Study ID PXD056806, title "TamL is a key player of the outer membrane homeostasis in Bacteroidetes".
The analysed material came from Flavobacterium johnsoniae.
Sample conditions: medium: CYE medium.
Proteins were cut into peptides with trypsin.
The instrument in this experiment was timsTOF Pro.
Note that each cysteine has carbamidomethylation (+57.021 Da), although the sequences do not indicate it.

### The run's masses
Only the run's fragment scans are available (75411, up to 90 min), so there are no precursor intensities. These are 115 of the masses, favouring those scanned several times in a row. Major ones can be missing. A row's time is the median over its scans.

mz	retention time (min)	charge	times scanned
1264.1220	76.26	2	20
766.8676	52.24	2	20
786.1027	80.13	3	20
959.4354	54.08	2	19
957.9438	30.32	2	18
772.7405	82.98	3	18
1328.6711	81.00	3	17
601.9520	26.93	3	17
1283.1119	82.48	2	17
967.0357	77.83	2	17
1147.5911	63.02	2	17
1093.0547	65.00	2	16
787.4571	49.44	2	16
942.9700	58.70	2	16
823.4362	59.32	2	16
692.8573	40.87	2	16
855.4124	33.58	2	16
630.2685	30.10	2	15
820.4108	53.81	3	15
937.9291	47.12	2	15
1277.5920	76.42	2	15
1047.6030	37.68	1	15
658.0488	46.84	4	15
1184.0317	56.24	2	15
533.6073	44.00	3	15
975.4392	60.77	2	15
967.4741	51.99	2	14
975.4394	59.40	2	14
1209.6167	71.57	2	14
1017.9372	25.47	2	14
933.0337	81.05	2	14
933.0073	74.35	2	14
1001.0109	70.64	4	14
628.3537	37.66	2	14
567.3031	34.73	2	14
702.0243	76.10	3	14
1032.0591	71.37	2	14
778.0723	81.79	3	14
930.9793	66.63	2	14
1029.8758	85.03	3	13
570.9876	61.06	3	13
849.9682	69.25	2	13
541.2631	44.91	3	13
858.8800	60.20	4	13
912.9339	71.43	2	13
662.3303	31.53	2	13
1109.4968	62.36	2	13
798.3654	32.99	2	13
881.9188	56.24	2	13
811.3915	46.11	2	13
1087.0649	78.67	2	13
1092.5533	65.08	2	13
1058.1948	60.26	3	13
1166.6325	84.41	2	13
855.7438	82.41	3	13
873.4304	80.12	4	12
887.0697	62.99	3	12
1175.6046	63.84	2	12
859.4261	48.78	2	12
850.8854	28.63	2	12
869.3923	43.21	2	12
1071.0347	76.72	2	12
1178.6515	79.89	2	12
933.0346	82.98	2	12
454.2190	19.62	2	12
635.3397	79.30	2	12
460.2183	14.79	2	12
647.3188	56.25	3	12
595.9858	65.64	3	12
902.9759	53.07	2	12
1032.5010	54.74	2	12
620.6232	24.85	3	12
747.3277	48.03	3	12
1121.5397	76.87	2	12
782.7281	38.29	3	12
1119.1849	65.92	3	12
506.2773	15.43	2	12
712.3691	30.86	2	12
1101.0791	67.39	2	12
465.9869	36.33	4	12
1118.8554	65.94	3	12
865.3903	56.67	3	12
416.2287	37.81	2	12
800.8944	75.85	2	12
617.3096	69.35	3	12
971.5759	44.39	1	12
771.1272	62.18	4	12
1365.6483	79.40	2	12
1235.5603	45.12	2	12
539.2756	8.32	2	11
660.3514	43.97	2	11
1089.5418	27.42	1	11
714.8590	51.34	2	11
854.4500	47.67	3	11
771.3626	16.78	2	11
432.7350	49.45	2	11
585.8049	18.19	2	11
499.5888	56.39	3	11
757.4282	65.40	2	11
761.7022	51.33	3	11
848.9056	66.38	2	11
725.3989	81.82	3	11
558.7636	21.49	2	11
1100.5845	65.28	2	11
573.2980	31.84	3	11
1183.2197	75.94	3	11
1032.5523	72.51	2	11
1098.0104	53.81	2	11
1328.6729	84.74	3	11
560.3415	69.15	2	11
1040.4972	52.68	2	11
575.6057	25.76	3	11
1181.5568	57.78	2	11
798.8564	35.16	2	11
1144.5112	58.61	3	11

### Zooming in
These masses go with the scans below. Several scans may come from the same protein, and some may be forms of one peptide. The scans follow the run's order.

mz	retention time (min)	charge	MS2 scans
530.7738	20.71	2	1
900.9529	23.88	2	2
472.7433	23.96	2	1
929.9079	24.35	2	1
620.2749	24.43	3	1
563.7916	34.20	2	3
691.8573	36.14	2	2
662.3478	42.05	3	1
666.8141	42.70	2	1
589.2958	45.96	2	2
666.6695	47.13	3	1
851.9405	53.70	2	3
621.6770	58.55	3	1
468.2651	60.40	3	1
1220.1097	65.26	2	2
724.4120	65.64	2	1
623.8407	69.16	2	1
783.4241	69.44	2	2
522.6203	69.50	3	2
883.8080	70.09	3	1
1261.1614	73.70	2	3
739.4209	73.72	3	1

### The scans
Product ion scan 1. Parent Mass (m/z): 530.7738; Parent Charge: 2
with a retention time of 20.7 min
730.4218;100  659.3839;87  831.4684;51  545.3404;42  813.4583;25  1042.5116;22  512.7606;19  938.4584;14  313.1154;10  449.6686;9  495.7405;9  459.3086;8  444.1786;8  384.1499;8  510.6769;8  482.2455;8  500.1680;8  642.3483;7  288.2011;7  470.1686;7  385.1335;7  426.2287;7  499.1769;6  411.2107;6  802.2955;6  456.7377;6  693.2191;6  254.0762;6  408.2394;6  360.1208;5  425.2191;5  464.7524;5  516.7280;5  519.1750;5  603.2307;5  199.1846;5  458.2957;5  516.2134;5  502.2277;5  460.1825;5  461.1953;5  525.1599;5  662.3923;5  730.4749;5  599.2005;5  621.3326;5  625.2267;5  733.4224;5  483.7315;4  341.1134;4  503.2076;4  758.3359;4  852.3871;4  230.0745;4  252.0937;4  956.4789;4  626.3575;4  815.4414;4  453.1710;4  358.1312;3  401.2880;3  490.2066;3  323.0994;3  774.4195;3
Suggested sequence: DNTANSGLIR
How sure: secure
Fragment assignments: {"230.0745": "b2", "288.2011": "y2", "313.1154": "b3-H2O", "384.1499": "b4-H2O", "385.1335": "b4-NH3", "401.2880": "y3", "464.7524": "y9-NH3++", "499.1769": "b5-NH3", "545.3404": "y5", "603.2307": "b6", "642.3483": "y6-NH3", "659.3839": "y6", "730.4218": "y7", "813.4583": "y8-H2O", "831.4684": "y8"}

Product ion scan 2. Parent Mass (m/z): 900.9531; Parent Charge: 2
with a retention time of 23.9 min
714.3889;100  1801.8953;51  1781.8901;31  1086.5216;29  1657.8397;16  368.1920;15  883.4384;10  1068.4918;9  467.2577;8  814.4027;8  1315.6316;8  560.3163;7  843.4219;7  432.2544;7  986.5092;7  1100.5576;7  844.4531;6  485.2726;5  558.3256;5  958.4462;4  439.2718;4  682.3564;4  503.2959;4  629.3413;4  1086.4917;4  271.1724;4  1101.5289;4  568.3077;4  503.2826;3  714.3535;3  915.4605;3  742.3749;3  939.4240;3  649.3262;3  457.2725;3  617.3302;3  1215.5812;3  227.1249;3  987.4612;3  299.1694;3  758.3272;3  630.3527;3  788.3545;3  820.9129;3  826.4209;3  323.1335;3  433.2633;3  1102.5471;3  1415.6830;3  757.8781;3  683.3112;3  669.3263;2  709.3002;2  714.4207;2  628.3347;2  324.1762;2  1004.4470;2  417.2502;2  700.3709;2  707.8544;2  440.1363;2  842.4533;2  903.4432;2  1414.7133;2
Suggested sequence: none found
Some peaks fit a peptide that may have been co-isolated: AAGVSVTNNSGQPGGAASVR, 2+, precursor 900.45. Ions: b4 299.1694, y4 432.2544, b6 485.2726, y5 503.2959, y6 560.3163, y8 714.3889, b9 814.4027, y9 842.4533, b12 1086.5216, y14 1315.6316

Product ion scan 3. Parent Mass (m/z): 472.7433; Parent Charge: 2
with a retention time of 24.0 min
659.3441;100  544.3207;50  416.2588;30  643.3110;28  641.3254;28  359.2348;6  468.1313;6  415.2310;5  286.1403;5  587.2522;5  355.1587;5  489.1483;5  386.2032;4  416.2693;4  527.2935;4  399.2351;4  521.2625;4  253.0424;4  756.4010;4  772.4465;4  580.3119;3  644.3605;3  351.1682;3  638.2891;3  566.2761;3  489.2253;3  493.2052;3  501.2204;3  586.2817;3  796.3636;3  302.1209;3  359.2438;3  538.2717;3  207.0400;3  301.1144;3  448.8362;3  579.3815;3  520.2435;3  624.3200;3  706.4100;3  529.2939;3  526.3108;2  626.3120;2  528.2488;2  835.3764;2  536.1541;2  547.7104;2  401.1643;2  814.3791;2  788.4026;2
Suggested sequence: not identified

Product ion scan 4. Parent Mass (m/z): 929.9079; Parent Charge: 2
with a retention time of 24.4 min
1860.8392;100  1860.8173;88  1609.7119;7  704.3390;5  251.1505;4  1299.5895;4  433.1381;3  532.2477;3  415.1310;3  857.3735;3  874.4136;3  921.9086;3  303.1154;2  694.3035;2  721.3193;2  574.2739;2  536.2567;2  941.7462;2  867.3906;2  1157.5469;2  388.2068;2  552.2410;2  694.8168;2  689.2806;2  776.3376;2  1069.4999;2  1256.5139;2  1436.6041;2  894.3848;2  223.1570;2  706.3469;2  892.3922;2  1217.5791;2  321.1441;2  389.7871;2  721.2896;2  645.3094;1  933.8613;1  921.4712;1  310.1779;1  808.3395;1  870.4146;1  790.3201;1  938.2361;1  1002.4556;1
Suggested sequence: DSNDKETTTYTAPEMR
How sure: probable
Fragment assignments: {"532.2477": "y4", "689.2806": "b6", "704.3390": "y6", "790.3201": "b7", "867.3906": "y7", "1069.4999": "y9", "1256.5139": "b11", "1299.5895": "y11"}
Another precursor seems to contribute: LHHGEEVAEVDGNYYK, 2+, precursor 930.44. Ions: b2 251.1505, y2 310.1779, b3 388.2068, b5 574.2739, y10 1157.5469, y14 1609.7119

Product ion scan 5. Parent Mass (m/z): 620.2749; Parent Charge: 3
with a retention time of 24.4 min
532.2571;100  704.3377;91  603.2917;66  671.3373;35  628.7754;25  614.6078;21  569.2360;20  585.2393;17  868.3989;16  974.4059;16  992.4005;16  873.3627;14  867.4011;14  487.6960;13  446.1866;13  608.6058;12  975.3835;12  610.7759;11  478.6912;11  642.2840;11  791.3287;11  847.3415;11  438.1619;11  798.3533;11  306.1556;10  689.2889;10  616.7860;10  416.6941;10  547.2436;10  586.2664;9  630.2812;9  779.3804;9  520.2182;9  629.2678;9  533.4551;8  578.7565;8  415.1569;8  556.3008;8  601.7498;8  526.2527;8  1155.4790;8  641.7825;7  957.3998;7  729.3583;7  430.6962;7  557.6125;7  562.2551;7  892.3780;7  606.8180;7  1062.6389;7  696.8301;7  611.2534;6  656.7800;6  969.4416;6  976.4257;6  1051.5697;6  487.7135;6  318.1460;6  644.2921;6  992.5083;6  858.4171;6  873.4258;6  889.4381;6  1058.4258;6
Same neutral mass as scan 4, at another charge and at about the same time. Shared peaks include scan 4's y4, y6 and y7.
Suggested sequence: DSNDKETTTYTAPEMR
How sure: probable
Fragment assignments: {"306.1556": "y2", "446.1866": "b8++", "526.2527": "y9-H2O++", "532.2571": "y4", "569.2360": "b10-H2O++", "586.2664": "y5-NH3", "603.2917": "y5", "641.7825": "y11-NH3++", "642.2840": "y11-NH3++ M+1", "704.3377": "y6", "867.4011": "y7", "873.3627": "b8-H2O", "974.4059": "b9-H2O", "975.3835": "b9-NH3", "1155.4790": "b10"}

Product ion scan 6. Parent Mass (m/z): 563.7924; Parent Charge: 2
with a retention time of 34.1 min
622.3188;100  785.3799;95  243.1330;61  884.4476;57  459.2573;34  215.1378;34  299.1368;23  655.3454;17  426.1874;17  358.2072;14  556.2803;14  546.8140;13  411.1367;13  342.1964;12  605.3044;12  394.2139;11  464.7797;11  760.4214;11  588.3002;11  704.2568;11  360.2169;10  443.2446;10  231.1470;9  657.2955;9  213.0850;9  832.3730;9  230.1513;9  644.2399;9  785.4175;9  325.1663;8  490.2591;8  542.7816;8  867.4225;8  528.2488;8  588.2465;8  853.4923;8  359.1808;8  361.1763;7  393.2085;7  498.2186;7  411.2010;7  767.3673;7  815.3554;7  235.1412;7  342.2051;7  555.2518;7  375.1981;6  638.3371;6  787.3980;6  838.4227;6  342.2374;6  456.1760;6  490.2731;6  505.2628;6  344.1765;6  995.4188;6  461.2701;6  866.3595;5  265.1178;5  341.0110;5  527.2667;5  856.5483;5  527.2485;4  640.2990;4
Suggested sequence: LEVYYTKPN
How sure: secure
Fragment assignments: {"213.0850": "y2-NH3", "215.1378": "a2", "230.1513": "internal TK", "243.1330": "b2", "265.1178": "internal YT", "342.2051": "b3", "358.2072": "y3", "375.1981": "internal YTK-H2O", "393.2085": "internal YTK", "459.2573": "y4", "505.2628": "b4", "527.2485": "internal VYYT", "622.3188": "y5", "767.3673": "y6-H2O", "785.3799": "y6", "867.4225": "y7-NH3", "884.4476": "y7"}

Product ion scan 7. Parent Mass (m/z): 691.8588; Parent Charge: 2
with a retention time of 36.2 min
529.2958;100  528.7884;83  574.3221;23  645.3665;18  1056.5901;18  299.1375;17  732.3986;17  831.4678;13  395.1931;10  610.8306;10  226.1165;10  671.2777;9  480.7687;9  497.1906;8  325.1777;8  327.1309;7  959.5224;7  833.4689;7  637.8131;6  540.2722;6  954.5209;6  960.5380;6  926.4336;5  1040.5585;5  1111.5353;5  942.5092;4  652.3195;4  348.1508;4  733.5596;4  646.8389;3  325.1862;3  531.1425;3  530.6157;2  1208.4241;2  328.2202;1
Suggested sequence: YYPQVSAAQTVR
How sure: secure
Fragment assignments: {"226.1165": "internal PQ", "299.1375": "a2", "325.1862": "internal PQV", "327.1309": "b2", "528.7884": "y10++", "574.3221": "y5", "645.3665": "y6", "732.3986": "y7", "831.4678": "y8", "942.5092": "y9-NH3", "959.5224": "y9", "1056.5901": "y10"}

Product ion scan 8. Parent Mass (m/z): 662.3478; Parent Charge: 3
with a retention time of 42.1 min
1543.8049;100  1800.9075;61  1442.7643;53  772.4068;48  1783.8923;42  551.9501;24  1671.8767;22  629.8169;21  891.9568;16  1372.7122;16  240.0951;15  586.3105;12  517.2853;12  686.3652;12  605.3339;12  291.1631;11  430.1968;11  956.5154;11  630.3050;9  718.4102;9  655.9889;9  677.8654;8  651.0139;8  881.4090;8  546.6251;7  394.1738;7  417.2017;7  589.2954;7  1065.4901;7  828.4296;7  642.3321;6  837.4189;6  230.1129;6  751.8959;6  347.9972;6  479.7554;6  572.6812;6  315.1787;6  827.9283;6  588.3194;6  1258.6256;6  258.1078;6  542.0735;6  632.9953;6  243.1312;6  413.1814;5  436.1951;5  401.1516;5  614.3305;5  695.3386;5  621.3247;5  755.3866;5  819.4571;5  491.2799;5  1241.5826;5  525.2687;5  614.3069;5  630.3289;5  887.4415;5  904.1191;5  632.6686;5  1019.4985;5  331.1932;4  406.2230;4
Suggested sequence: AIEQTAISQSHTLSINSGK
How sure: secure
Fragment assignments: {"230.1129": "internal QT", "258.1078": "internal EQ", "291.1631": "y3", "525.2687": "b5-H2O", "586.3105": "y11++", "605.3339": "y6", "614.3069": "b6", "629.8169": "y12++", "686.3652": "y13++", "718.4102": "y7", "772.4068": "y15++", "819.4571": "y8", "827.9283": "y16-NH3++", "828.4296": "y16-NH3++ M+1", "891.9568": "y17-H2O++", "956.5154": "y9", "1258.6256": "y12", "1442.7643": "y14", "1543.8049": "y15", "1671.8767": "y16", "1783.8923": "y17-NH3", "1800.9075": "y17"}

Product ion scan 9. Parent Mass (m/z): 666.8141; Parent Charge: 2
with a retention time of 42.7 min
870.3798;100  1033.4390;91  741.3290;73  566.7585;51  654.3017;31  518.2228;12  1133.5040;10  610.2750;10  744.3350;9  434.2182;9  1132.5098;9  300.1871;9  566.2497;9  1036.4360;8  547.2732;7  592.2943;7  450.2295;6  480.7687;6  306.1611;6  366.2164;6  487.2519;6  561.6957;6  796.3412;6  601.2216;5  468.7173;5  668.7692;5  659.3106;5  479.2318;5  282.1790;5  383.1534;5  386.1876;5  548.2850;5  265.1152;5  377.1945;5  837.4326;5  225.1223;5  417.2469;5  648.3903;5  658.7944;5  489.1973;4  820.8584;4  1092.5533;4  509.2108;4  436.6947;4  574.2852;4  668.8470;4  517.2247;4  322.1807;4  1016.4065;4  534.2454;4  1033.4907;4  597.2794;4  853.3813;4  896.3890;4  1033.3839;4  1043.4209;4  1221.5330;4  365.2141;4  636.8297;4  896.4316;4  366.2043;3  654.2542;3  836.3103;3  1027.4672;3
Suggested sequence: LSVYESGYQMR
How sure: secure
Fragment assignments: {"282.1790": "b3-H2O", "300.1871": "b3", "306.1611": "y2", "434.2182": "y3", "517.2247": "y8++", "566.7585": "y9++", "574.2852": "b5-H2O", "592.2943": "b5", "597.2794": "y4", "610.2750": "y10++", "654.3017": "y5", "741.3290": "y6", "870.3798": "y7", "1016.4065": "y8-NH3", "1027.4672": "b9", "1033.4390": "y8", "1132.5098": "y9", "1133.5040": "y9 M+1"}

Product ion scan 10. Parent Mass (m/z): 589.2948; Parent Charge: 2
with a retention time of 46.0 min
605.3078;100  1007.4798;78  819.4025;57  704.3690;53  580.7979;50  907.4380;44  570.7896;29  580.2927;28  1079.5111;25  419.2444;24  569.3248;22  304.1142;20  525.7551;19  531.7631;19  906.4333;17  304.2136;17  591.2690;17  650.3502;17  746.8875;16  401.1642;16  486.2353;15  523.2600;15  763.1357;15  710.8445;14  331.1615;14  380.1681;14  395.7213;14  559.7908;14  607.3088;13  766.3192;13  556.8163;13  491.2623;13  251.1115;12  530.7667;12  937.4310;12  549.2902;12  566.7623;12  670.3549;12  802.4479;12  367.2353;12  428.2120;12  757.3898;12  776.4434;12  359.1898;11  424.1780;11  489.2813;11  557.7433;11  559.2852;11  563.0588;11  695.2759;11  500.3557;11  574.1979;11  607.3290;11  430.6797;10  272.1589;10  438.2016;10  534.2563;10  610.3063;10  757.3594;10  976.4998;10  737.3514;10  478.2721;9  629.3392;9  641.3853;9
Suggested sequence: VATSDVGEMLR
How sure: secure
Fragment assignments: {"272.1589": "b3", "304.1142": "internal TSD", "359.1898": "b4", "401.1642": "internal DVGE", "419.2444": "y3", "530.7667": "y10-H2O++", "580.2927": "prec-H2O++", "605.3078": "y5", "704.3690": "y6", "819.4025": "y7", "906.4333": "y8", "1007.4798": "y9"}

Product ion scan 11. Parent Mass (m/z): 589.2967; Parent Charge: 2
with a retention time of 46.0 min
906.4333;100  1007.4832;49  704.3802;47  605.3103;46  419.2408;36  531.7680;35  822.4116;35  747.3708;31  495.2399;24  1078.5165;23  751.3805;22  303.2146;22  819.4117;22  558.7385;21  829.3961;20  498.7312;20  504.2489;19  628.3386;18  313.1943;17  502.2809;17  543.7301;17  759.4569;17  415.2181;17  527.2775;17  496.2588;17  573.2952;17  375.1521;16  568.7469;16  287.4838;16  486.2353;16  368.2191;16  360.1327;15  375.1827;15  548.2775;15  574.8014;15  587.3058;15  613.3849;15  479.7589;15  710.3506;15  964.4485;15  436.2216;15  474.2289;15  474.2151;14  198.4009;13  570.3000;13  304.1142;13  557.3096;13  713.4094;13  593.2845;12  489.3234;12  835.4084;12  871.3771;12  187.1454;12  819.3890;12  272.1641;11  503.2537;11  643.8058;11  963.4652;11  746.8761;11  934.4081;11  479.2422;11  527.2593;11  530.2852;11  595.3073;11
Same precursor as scan 10 and at about the same time. Recurring here: that scan's b3, y3, y5, y6, y7, y8 and y9.
Suggested sequence: VATSDVGEMLR
How sure: secure
Fragment assignments: {"272.1641": "b3", "304.1142": "internal TSD", "375.1521": "internal ATSD", "419.2408": "y3", "474.2151": "b5", "495.2399": "y9-H2O++", "504.2489": "y9++", "530.2852": "y4-H2O", "548.2775": "y4", "573.2952": "b6", "587.3058": "y5-H2O", "605.3103": "y5", "704.3802": "y6", "819.4117": "y7", "906.4333": "y8", "1007.4832": "y9", "1078.5165": "y10"}

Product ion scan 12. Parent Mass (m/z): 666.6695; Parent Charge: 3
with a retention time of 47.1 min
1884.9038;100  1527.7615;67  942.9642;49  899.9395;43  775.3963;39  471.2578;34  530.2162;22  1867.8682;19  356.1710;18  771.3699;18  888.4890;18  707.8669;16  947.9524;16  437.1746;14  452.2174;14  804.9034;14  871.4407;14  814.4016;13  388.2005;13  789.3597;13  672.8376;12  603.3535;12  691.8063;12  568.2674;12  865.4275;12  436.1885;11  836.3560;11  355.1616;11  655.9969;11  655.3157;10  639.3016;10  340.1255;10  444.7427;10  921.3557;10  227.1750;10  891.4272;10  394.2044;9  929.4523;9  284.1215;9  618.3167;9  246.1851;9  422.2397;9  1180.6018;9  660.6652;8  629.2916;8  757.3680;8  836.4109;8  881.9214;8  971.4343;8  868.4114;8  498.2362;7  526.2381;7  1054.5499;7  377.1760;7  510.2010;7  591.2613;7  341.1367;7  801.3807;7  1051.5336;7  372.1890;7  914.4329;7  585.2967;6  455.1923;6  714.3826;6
Suggested sequence: LSGNVNAYQYLGDNKDVK
How sure: secure
Fragment assignments: {"246.1851": "y2", "355.1616": "b4-NH3", "372.1890": "b4", "388.2005": "y7++", "444.7427": "y8++", "455.1923": "internal YQY", "471.2578": "b5", "568.2674": "b6-NH3", "585.2967": "b6", "603.3535": "y5", "639.3016": "b7-NH3", "660.6652": "prec-H2O+++", "775.3963": "y7", "801.3807": "b8-H2O", "804.9034": "y14-H2O++", "868.4114": "b16-NH3++", "871.4407": "y8-NH3", "888.4890": "y8", "929.4523": "b9-H2O", "942.9642": "y17++", "1051.5336": "y9", "1527.7615": "y13", "1867.8682": "y17-NH3", "1884.9038": "y17"}

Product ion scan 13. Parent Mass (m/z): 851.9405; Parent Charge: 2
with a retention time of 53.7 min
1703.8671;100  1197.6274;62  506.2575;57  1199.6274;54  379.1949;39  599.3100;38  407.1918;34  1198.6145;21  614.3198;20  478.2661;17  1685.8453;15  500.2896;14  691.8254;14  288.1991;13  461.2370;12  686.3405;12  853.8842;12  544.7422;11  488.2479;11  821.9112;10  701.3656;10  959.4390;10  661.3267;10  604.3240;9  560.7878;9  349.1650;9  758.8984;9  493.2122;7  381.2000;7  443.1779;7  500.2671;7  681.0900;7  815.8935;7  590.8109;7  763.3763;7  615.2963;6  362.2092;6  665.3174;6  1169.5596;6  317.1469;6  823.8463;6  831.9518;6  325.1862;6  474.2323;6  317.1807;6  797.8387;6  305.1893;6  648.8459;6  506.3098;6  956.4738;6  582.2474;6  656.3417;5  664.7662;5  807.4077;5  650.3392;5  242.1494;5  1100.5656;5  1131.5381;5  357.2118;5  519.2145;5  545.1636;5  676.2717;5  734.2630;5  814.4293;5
Suggested sequence: VSGYVPGTQLSNPDLR
How sure: secure
Fragment assignments: {"288.1991": "y2", "379.1949": "a4", "407.1918": "b4", "478.2661": "a5", "488.2479": "b5-H2O", "500.2896": "y4", "506.2575": "b5", "590.8109": "y11-NH3++", "599.3100": "y11++", "614.3198": "y5", "648.8459": "y12++", "701.3656": "y6", "758.8984": "y14++", "814.4293": "y7", "1100.5656": "y10", "1197.6274": "y11"}

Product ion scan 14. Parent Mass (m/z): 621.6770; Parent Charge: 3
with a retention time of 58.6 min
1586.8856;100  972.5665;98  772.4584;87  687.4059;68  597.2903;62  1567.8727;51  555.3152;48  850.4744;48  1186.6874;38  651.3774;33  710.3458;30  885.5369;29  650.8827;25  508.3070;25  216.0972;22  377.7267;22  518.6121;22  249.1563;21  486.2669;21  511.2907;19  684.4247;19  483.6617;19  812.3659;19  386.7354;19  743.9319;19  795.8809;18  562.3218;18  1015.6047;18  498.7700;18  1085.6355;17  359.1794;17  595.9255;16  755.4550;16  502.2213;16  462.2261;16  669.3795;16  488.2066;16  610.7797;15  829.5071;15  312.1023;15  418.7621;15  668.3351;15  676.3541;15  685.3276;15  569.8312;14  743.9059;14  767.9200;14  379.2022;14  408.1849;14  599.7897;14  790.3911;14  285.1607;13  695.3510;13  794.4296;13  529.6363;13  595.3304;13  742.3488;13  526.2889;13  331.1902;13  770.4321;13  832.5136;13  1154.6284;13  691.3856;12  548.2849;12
Suggested sequence: YLTNANTISIPLKTDAK
How sure: secure
Fragment assignments: {"249.1563": "a2", "377.7267": "y7-H2O++", "386.7354": "y7++", "555.3152": "internal PLKTD", "562.3218": "y5", "650.8827": "y12++", "772.4584": "y7", "850.4744": "y16++", "885.5369": "y8", "972.5665": "y9", "1085.6355": "y10", "1186.6874": "y11", "1586.8856": "y15"}

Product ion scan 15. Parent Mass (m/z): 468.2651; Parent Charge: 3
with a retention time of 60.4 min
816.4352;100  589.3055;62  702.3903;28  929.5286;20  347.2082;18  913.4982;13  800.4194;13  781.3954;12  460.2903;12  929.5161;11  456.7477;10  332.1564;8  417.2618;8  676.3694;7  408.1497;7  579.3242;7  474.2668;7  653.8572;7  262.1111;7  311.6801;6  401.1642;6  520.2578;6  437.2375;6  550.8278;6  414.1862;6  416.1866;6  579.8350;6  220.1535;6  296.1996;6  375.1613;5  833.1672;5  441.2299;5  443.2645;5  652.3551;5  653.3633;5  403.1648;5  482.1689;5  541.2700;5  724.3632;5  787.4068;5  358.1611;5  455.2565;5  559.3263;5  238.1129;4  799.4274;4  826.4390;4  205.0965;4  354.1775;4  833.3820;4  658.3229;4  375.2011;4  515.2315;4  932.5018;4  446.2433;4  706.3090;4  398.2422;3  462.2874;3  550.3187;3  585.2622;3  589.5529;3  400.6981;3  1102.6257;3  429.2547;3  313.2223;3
Suggested sequence: VFGGLINLGDNKR
How sure: secure
Fragment assignments: {"205.0965": "internal FG", "375.2011": "internal FGGL", "398.2422": "internal GLIN", "417.2618": "y3", "456.7477": "y8-NH3++", "474.2668": "b5", "550.3187": "y10++", "589.3055": "y5", "652.3551": "y12++", "702.3903": "y6", "816.4352": "y7", "929.5161": "y8"}

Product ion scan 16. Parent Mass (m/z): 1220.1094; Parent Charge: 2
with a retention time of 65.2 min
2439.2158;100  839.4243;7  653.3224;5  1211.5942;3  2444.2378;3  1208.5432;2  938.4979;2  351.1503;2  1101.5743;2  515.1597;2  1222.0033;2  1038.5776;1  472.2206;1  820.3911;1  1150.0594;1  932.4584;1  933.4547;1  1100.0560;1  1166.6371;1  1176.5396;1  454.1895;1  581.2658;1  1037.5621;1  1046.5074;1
Suggested sequence: LQNDGYQLNEVQVVSVGYGTQK
How sure: probable
Fragment assignments: {"454.1895": "b4-NH3", "653.3224": "y6", "839.4243": "y8", "932.4584": "b8", "933.4547": "b8 M+1", "938.4979": "y9", "1037.5621": "y10", "1046.5074": "b9", "1211.5942": "prec-NH3++", "2439.2158": "prec"}

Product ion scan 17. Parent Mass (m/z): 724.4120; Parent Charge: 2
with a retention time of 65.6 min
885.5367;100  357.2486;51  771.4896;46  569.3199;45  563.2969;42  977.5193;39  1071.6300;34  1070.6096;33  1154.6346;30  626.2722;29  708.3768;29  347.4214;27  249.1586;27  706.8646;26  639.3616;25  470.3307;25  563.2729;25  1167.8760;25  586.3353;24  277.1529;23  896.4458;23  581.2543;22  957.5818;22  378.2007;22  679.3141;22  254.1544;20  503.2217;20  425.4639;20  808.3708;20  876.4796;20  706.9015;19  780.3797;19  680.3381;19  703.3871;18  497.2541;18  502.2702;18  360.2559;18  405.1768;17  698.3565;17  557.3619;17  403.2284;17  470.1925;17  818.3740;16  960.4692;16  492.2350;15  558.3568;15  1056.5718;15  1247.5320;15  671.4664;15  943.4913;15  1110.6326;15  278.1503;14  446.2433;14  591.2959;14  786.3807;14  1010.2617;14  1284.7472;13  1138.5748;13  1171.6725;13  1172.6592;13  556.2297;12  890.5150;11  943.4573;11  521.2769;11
Against scan 14, the neutral mass is about 415.20 Da lighter. Shifted by that mass: scan 14's y7 to 357.2486 (y3 here), y8 to 470.3307 (y4 here), y9 to 557.3619 (y5 here), y11 to 771.4896 (y7 here), y15 to 1171.6725 (y11 here).
Suggested sequence: YLTNANTISIPLK
How sure: secure
Fragment assignments: {"249.1586": "a2", "277.1529": "b2", "357.2486": "y3", "378.2007": "b3", "470.3307": "y4", "557.3619": "y5", "563.2729": "b5", "586.3353": "y11++", "771.4896": "y7", "885.5367": "y8", "960.4692": "b9-H2O", "1070.6096": "y10", "1154.6346": "y11-NH3", "1171.6725": "y11", "1284.7472": "y12"}

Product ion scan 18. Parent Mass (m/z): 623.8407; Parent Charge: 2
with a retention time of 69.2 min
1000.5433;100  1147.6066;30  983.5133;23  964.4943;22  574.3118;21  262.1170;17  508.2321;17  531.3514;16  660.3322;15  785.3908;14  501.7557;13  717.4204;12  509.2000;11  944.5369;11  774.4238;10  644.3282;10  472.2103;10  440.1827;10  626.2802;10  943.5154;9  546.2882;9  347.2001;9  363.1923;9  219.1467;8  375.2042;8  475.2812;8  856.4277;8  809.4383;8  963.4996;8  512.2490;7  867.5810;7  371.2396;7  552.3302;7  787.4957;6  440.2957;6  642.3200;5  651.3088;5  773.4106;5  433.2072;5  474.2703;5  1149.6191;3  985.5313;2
Against scan 15, the neutral mass is about 156.11 Da lighter. Recurring here: that scan's b5. Moved by the same mass, divided by the ion's charge: that scan's y5 to 433.2072 (y4 here), y6 to 546.2882 (y5 here), y7 to 660.3322 (y6 here), y8 to 773.4106 (y7 here), y12++ to 574.3118 (y11++ here).
Suggested sequence: VFGGLINLGDNK
How sure: secure
Fragment assignments: {"219.1467": "a2", "262.1170": "internal FGG", "375.2042": "internal FGGL", "433.2072": "y4", "474.2703": "b5", "546.2882": "y5", "574.3118": "y11++", "642.3200": "y6-H2O", "660.3322": "y6", "773.4106": "y7", "943.5154": "y9", "983.5133": "y10-NH3", "1000.5433": "y10", "1147.6066": "y11"}

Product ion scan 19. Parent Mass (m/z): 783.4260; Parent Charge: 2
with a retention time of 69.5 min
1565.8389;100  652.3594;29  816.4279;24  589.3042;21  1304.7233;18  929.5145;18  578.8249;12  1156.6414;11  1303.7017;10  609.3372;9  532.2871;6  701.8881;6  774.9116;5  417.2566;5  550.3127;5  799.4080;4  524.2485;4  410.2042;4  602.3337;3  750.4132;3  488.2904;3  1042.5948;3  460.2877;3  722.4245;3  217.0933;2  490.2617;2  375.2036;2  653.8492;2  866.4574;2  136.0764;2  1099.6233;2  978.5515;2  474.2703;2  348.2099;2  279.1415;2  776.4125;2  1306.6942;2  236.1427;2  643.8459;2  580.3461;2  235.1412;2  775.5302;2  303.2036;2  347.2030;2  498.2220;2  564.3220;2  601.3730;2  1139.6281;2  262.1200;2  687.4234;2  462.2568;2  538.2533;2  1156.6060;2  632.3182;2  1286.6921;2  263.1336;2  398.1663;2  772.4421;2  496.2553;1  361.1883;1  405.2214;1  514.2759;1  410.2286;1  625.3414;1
Compared with scan 15, this peptide measures about 163.06 Da heavier. Recurring here: scan 15's y3, y5, y7, y8, y10++ and y12++.
Suggested sequence: YVFGGLINLGDNKR
How sure: secure
Fragment assignments: {"136.0764": "Imm-Y", "235.1412": "a2", "262.1200": "internal FGG", "361.1883": "internal VFGG", "375.2036": "internal FGGL", "410.2042": "b3", "417.2566": "y3", "496.2553": "a5", "514.2759": "y4-H2O", "524.2485": "b5", "532.2871": "y4", "550.3127": "y10++", "578.8249": "y11++", "589.3042": "y5", "643.8459": "y12-NH3++", "652.3594": "y12++", "701.8881": "y13++", "722.4245": "a7", "750.4132": "b7", "774.9116": "prec-NH3++", "799.4080": "y7-NH3", "816.4279": "y7", "929.5145": "y8", "1042.5948": "y9", "1099.6233": "y10", "1139.6281": "y11-NH3", "1156.6414": "y11", "1286.6921": "y12-NH3", "1303.7017": "y12", "1565.8389": "prec"}

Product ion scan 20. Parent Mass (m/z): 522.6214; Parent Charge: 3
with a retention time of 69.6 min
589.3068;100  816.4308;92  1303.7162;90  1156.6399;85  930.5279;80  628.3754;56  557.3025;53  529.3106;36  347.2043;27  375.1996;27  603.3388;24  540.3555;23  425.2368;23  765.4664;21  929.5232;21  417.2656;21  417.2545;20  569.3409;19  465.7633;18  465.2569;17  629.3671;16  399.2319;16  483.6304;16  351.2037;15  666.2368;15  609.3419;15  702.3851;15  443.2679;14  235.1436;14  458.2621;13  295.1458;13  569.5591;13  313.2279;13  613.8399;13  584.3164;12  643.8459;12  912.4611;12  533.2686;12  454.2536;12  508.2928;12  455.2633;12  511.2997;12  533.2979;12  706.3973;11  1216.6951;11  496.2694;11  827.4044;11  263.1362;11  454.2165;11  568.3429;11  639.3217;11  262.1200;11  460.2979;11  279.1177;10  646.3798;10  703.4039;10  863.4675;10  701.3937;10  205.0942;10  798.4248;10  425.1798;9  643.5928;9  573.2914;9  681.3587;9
Same neutral mass as scan 19, at another charge and at about the same time. The peaks in common include that scan's y3, y5, y7, y8, y11 and y12.
Suggested sequence: YVFGGLINLGDNKR
How sure: secure
Fragment assignments: {"235.1436": "a2", "262.1200": "internal FGG", "263.1362": "b2", "375.1996": "internal FGGL", "417.2545": "y3", "465.2569": "y8++", "589.3068": "y5", "643.8459": "y12-NH3++", "702.3851": "y6", "798.4248": "y7-H2O", "816.4308": "y7", "929.5232": "y8", "1156.6399": "y11", "1303.7162": "y12"}

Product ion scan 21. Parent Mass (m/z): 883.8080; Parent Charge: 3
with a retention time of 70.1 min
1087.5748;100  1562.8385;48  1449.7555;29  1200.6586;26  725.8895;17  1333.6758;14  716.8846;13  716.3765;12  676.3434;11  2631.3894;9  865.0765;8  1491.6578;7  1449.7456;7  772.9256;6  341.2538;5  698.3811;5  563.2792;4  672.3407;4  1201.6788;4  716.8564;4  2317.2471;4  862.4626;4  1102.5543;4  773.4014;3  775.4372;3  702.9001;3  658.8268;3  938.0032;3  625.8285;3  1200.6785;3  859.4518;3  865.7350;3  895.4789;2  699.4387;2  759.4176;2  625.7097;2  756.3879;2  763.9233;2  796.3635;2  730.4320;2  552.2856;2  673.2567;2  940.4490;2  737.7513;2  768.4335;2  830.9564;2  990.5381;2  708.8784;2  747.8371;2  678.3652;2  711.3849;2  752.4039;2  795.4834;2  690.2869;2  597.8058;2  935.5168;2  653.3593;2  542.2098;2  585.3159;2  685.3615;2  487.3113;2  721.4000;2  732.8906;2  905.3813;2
Suggested sequence: KLVTGTVYDNTGTVLPGASVLETGTR
How sure: probable
Fragment assignments: {"341.2538": "b3", "563.2792": "y5", "699.4387": "b7", "716.3765": "b14-H2O++", "716.8846": "b14-H2O++ M+1", "772.9256": "b15-H2O++", "773.4014": "b15-NH3++", "775.4372": "y7", "862.4626": "y8", "938.0032": "b19++", "990.5381": "y10", "1087.5748": "y11", "1200.6586": "y12", "1333.6758": "b13-NH3", "1449.7555": "b14", "1562.8385": "b15", "2317.2471": "b23"}

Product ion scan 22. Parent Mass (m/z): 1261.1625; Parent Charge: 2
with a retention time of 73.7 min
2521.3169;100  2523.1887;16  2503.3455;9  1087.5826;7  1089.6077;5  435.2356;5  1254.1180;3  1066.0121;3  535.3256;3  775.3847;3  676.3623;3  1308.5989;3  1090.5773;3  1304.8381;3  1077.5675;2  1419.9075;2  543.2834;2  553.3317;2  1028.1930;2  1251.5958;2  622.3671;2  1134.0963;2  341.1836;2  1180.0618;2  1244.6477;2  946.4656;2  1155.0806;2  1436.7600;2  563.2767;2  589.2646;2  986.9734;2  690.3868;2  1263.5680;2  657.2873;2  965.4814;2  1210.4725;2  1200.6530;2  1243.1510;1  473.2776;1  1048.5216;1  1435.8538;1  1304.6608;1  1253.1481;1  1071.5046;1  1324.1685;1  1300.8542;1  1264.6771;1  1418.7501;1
Suggested sequence: LVTGTVYDNTGTVLPGASVLETGTR
How sure: uncertain
Fragment assignments: {"553.3317": "b6-H2O", "563.2767": "y5", "676.3623": "y6", "1155.0806": "y23++", "1200.6530": "y12", "2521.3169": "prec"}

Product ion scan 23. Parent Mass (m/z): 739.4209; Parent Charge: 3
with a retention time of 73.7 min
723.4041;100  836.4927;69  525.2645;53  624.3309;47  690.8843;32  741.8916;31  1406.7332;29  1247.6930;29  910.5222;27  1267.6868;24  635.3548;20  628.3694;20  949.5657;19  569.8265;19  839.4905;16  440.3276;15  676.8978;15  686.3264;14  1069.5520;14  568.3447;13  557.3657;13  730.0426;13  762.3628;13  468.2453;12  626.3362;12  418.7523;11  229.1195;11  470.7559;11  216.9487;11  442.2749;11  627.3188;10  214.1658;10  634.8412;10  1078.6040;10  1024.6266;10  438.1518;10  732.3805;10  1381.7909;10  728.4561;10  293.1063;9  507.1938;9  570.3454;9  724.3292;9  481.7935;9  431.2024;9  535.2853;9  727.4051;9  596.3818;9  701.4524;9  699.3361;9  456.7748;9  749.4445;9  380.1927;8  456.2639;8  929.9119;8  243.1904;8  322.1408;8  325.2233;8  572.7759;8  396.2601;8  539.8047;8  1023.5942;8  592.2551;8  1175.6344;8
Suggested sequence: VVLKPSSQALDEIIVVGYGTK
How sure: secure
Fragment assignments: {"229.1195": "internal LD", "322.1408": "internal YGT", "418.7523": "y8++", "440.3276": "b4", "468.2453": "y4", "525.2645": "y5", "539.8047": "y10++", "569.8265": "b11++", "624.3309": "y6", "690.8843": "b13++", "723.4041": "y7", "836.4927": "y8", "839.4905": "b8", "910.5222": "b9", "949.5657": "y9", "1078.6040": "y10", "1175.6344": "y11-H2O", "1267.6868": "b12"}

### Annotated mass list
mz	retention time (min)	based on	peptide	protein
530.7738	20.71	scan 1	DNTANSGLIR	Lipoprotein (A0A1M5P7G3)
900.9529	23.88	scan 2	unassigned	-
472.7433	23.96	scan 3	unassigned	-
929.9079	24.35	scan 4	DSNDKETTTYTAPEMR	Hypothetical lipoprotein (A5FLQ8)
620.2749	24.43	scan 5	DSNDKETTTYTAPEMR	Hypothetical lipoprotein (A5FLQ8)
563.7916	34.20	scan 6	LEVYYTKPN	Hypothetical lipoprotein (A5FLQ8)
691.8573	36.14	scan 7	YYPQVSAAQTVR	asparagine synthase (glutamine-hydrolyzing) (A0A1M5PR54)
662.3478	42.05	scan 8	AIEQTAISQSHTLSINSGK	Iron complex outermembrane recepter protein (A0A1M5QLZ0)
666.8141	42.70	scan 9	LSVYESGYQMR	Hypothetical lipoprotein (A5FLQ8)
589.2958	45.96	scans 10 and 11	VATSDVGEMLR	SusC-like TonB-dependent receptor (A5FI67)
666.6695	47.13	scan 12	LSGNVNAYQYLGDNKDVK	Iron complex outermembrane recepter protein (A0A1M5QLZ0)
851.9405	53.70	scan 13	VSGYVPGTQLSNPDLR	SusC-like TonB-dependent receptor (A5FI67)
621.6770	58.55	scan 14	YLTNANTISIPLKTDAK	Lipoprotein (A0A1M5P7G3)
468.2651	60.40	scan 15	VFGGLINLGDNKR	Hypothetical lipoprotein (A5FLQ8)
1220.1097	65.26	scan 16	LQNDGYQLNEVQVVSVGYGTQK	Iron complex outermembrane recepter protein (A0A1M5QLZ0)
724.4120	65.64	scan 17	YLTNANTISIPLK	Lipoprotein (A0A1M5P7G3)
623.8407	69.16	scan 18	VFGGLINLGDNK	Hypothetical lipoprotein (A5FLQ8)
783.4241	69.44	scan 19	YVFGGLINLGDNKR	Hypothetical lipoprotein (A5FLQ8)
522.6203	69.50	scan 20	YVFGGLINLGDNKR	Hypothetical lipoprotein (A5FLQ8)
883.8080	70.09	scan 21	KLVTGTVYDNTGTVLPGASVLETGTR	Iron complex outermembrane recepter protein (A0A1M5QLZ0)
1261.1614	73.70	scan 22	LVTGTVYDNTGTVLPGASVLETGTR (uncertain)	Iron complex outermembrane recepter protein (A0A1M5QLZ0), if the peptide is right
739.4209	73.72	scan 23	VVLKPSSQALDEIIVVGYGTK	SusC-like TonB-dependent receptor (A5FI67)

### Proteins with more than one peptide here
- Scans 1, 14 and 17: 3 peptides of Lipoprotein (SAMN05444388_105245, A0A1M5P7G3). These scans cover residues 78-94 and 141-150 of its 182 residues.
- Scans 4, 5, 6, 9, 15, 18, 19 and 20: 6 peptides of Hypothetical lipoprotein (Fjoh_0823, A5FLQ8). These scans cover residues 141-151, 208-223, 432-445 and 530-538 of its 538 residues.
- Scans 8, 12, 16 and 21: 4 peptides of Iron complex outermembrane recepter protein (SAMN05444388_10784, A0A1M5QLZ0). These scans cover residues 38-63, 109-130, 298-316 and 342-359 of its 1005 residues. Scan 22 may belong here too.
- Scans 10, 11, 13 and 23: 3 peptides of SusC-like TonB-dependent receptor (Fjoh_2077, A5FI67). These scans cover residues 105-125, 145-155 and 666-681 of its 1008 residues.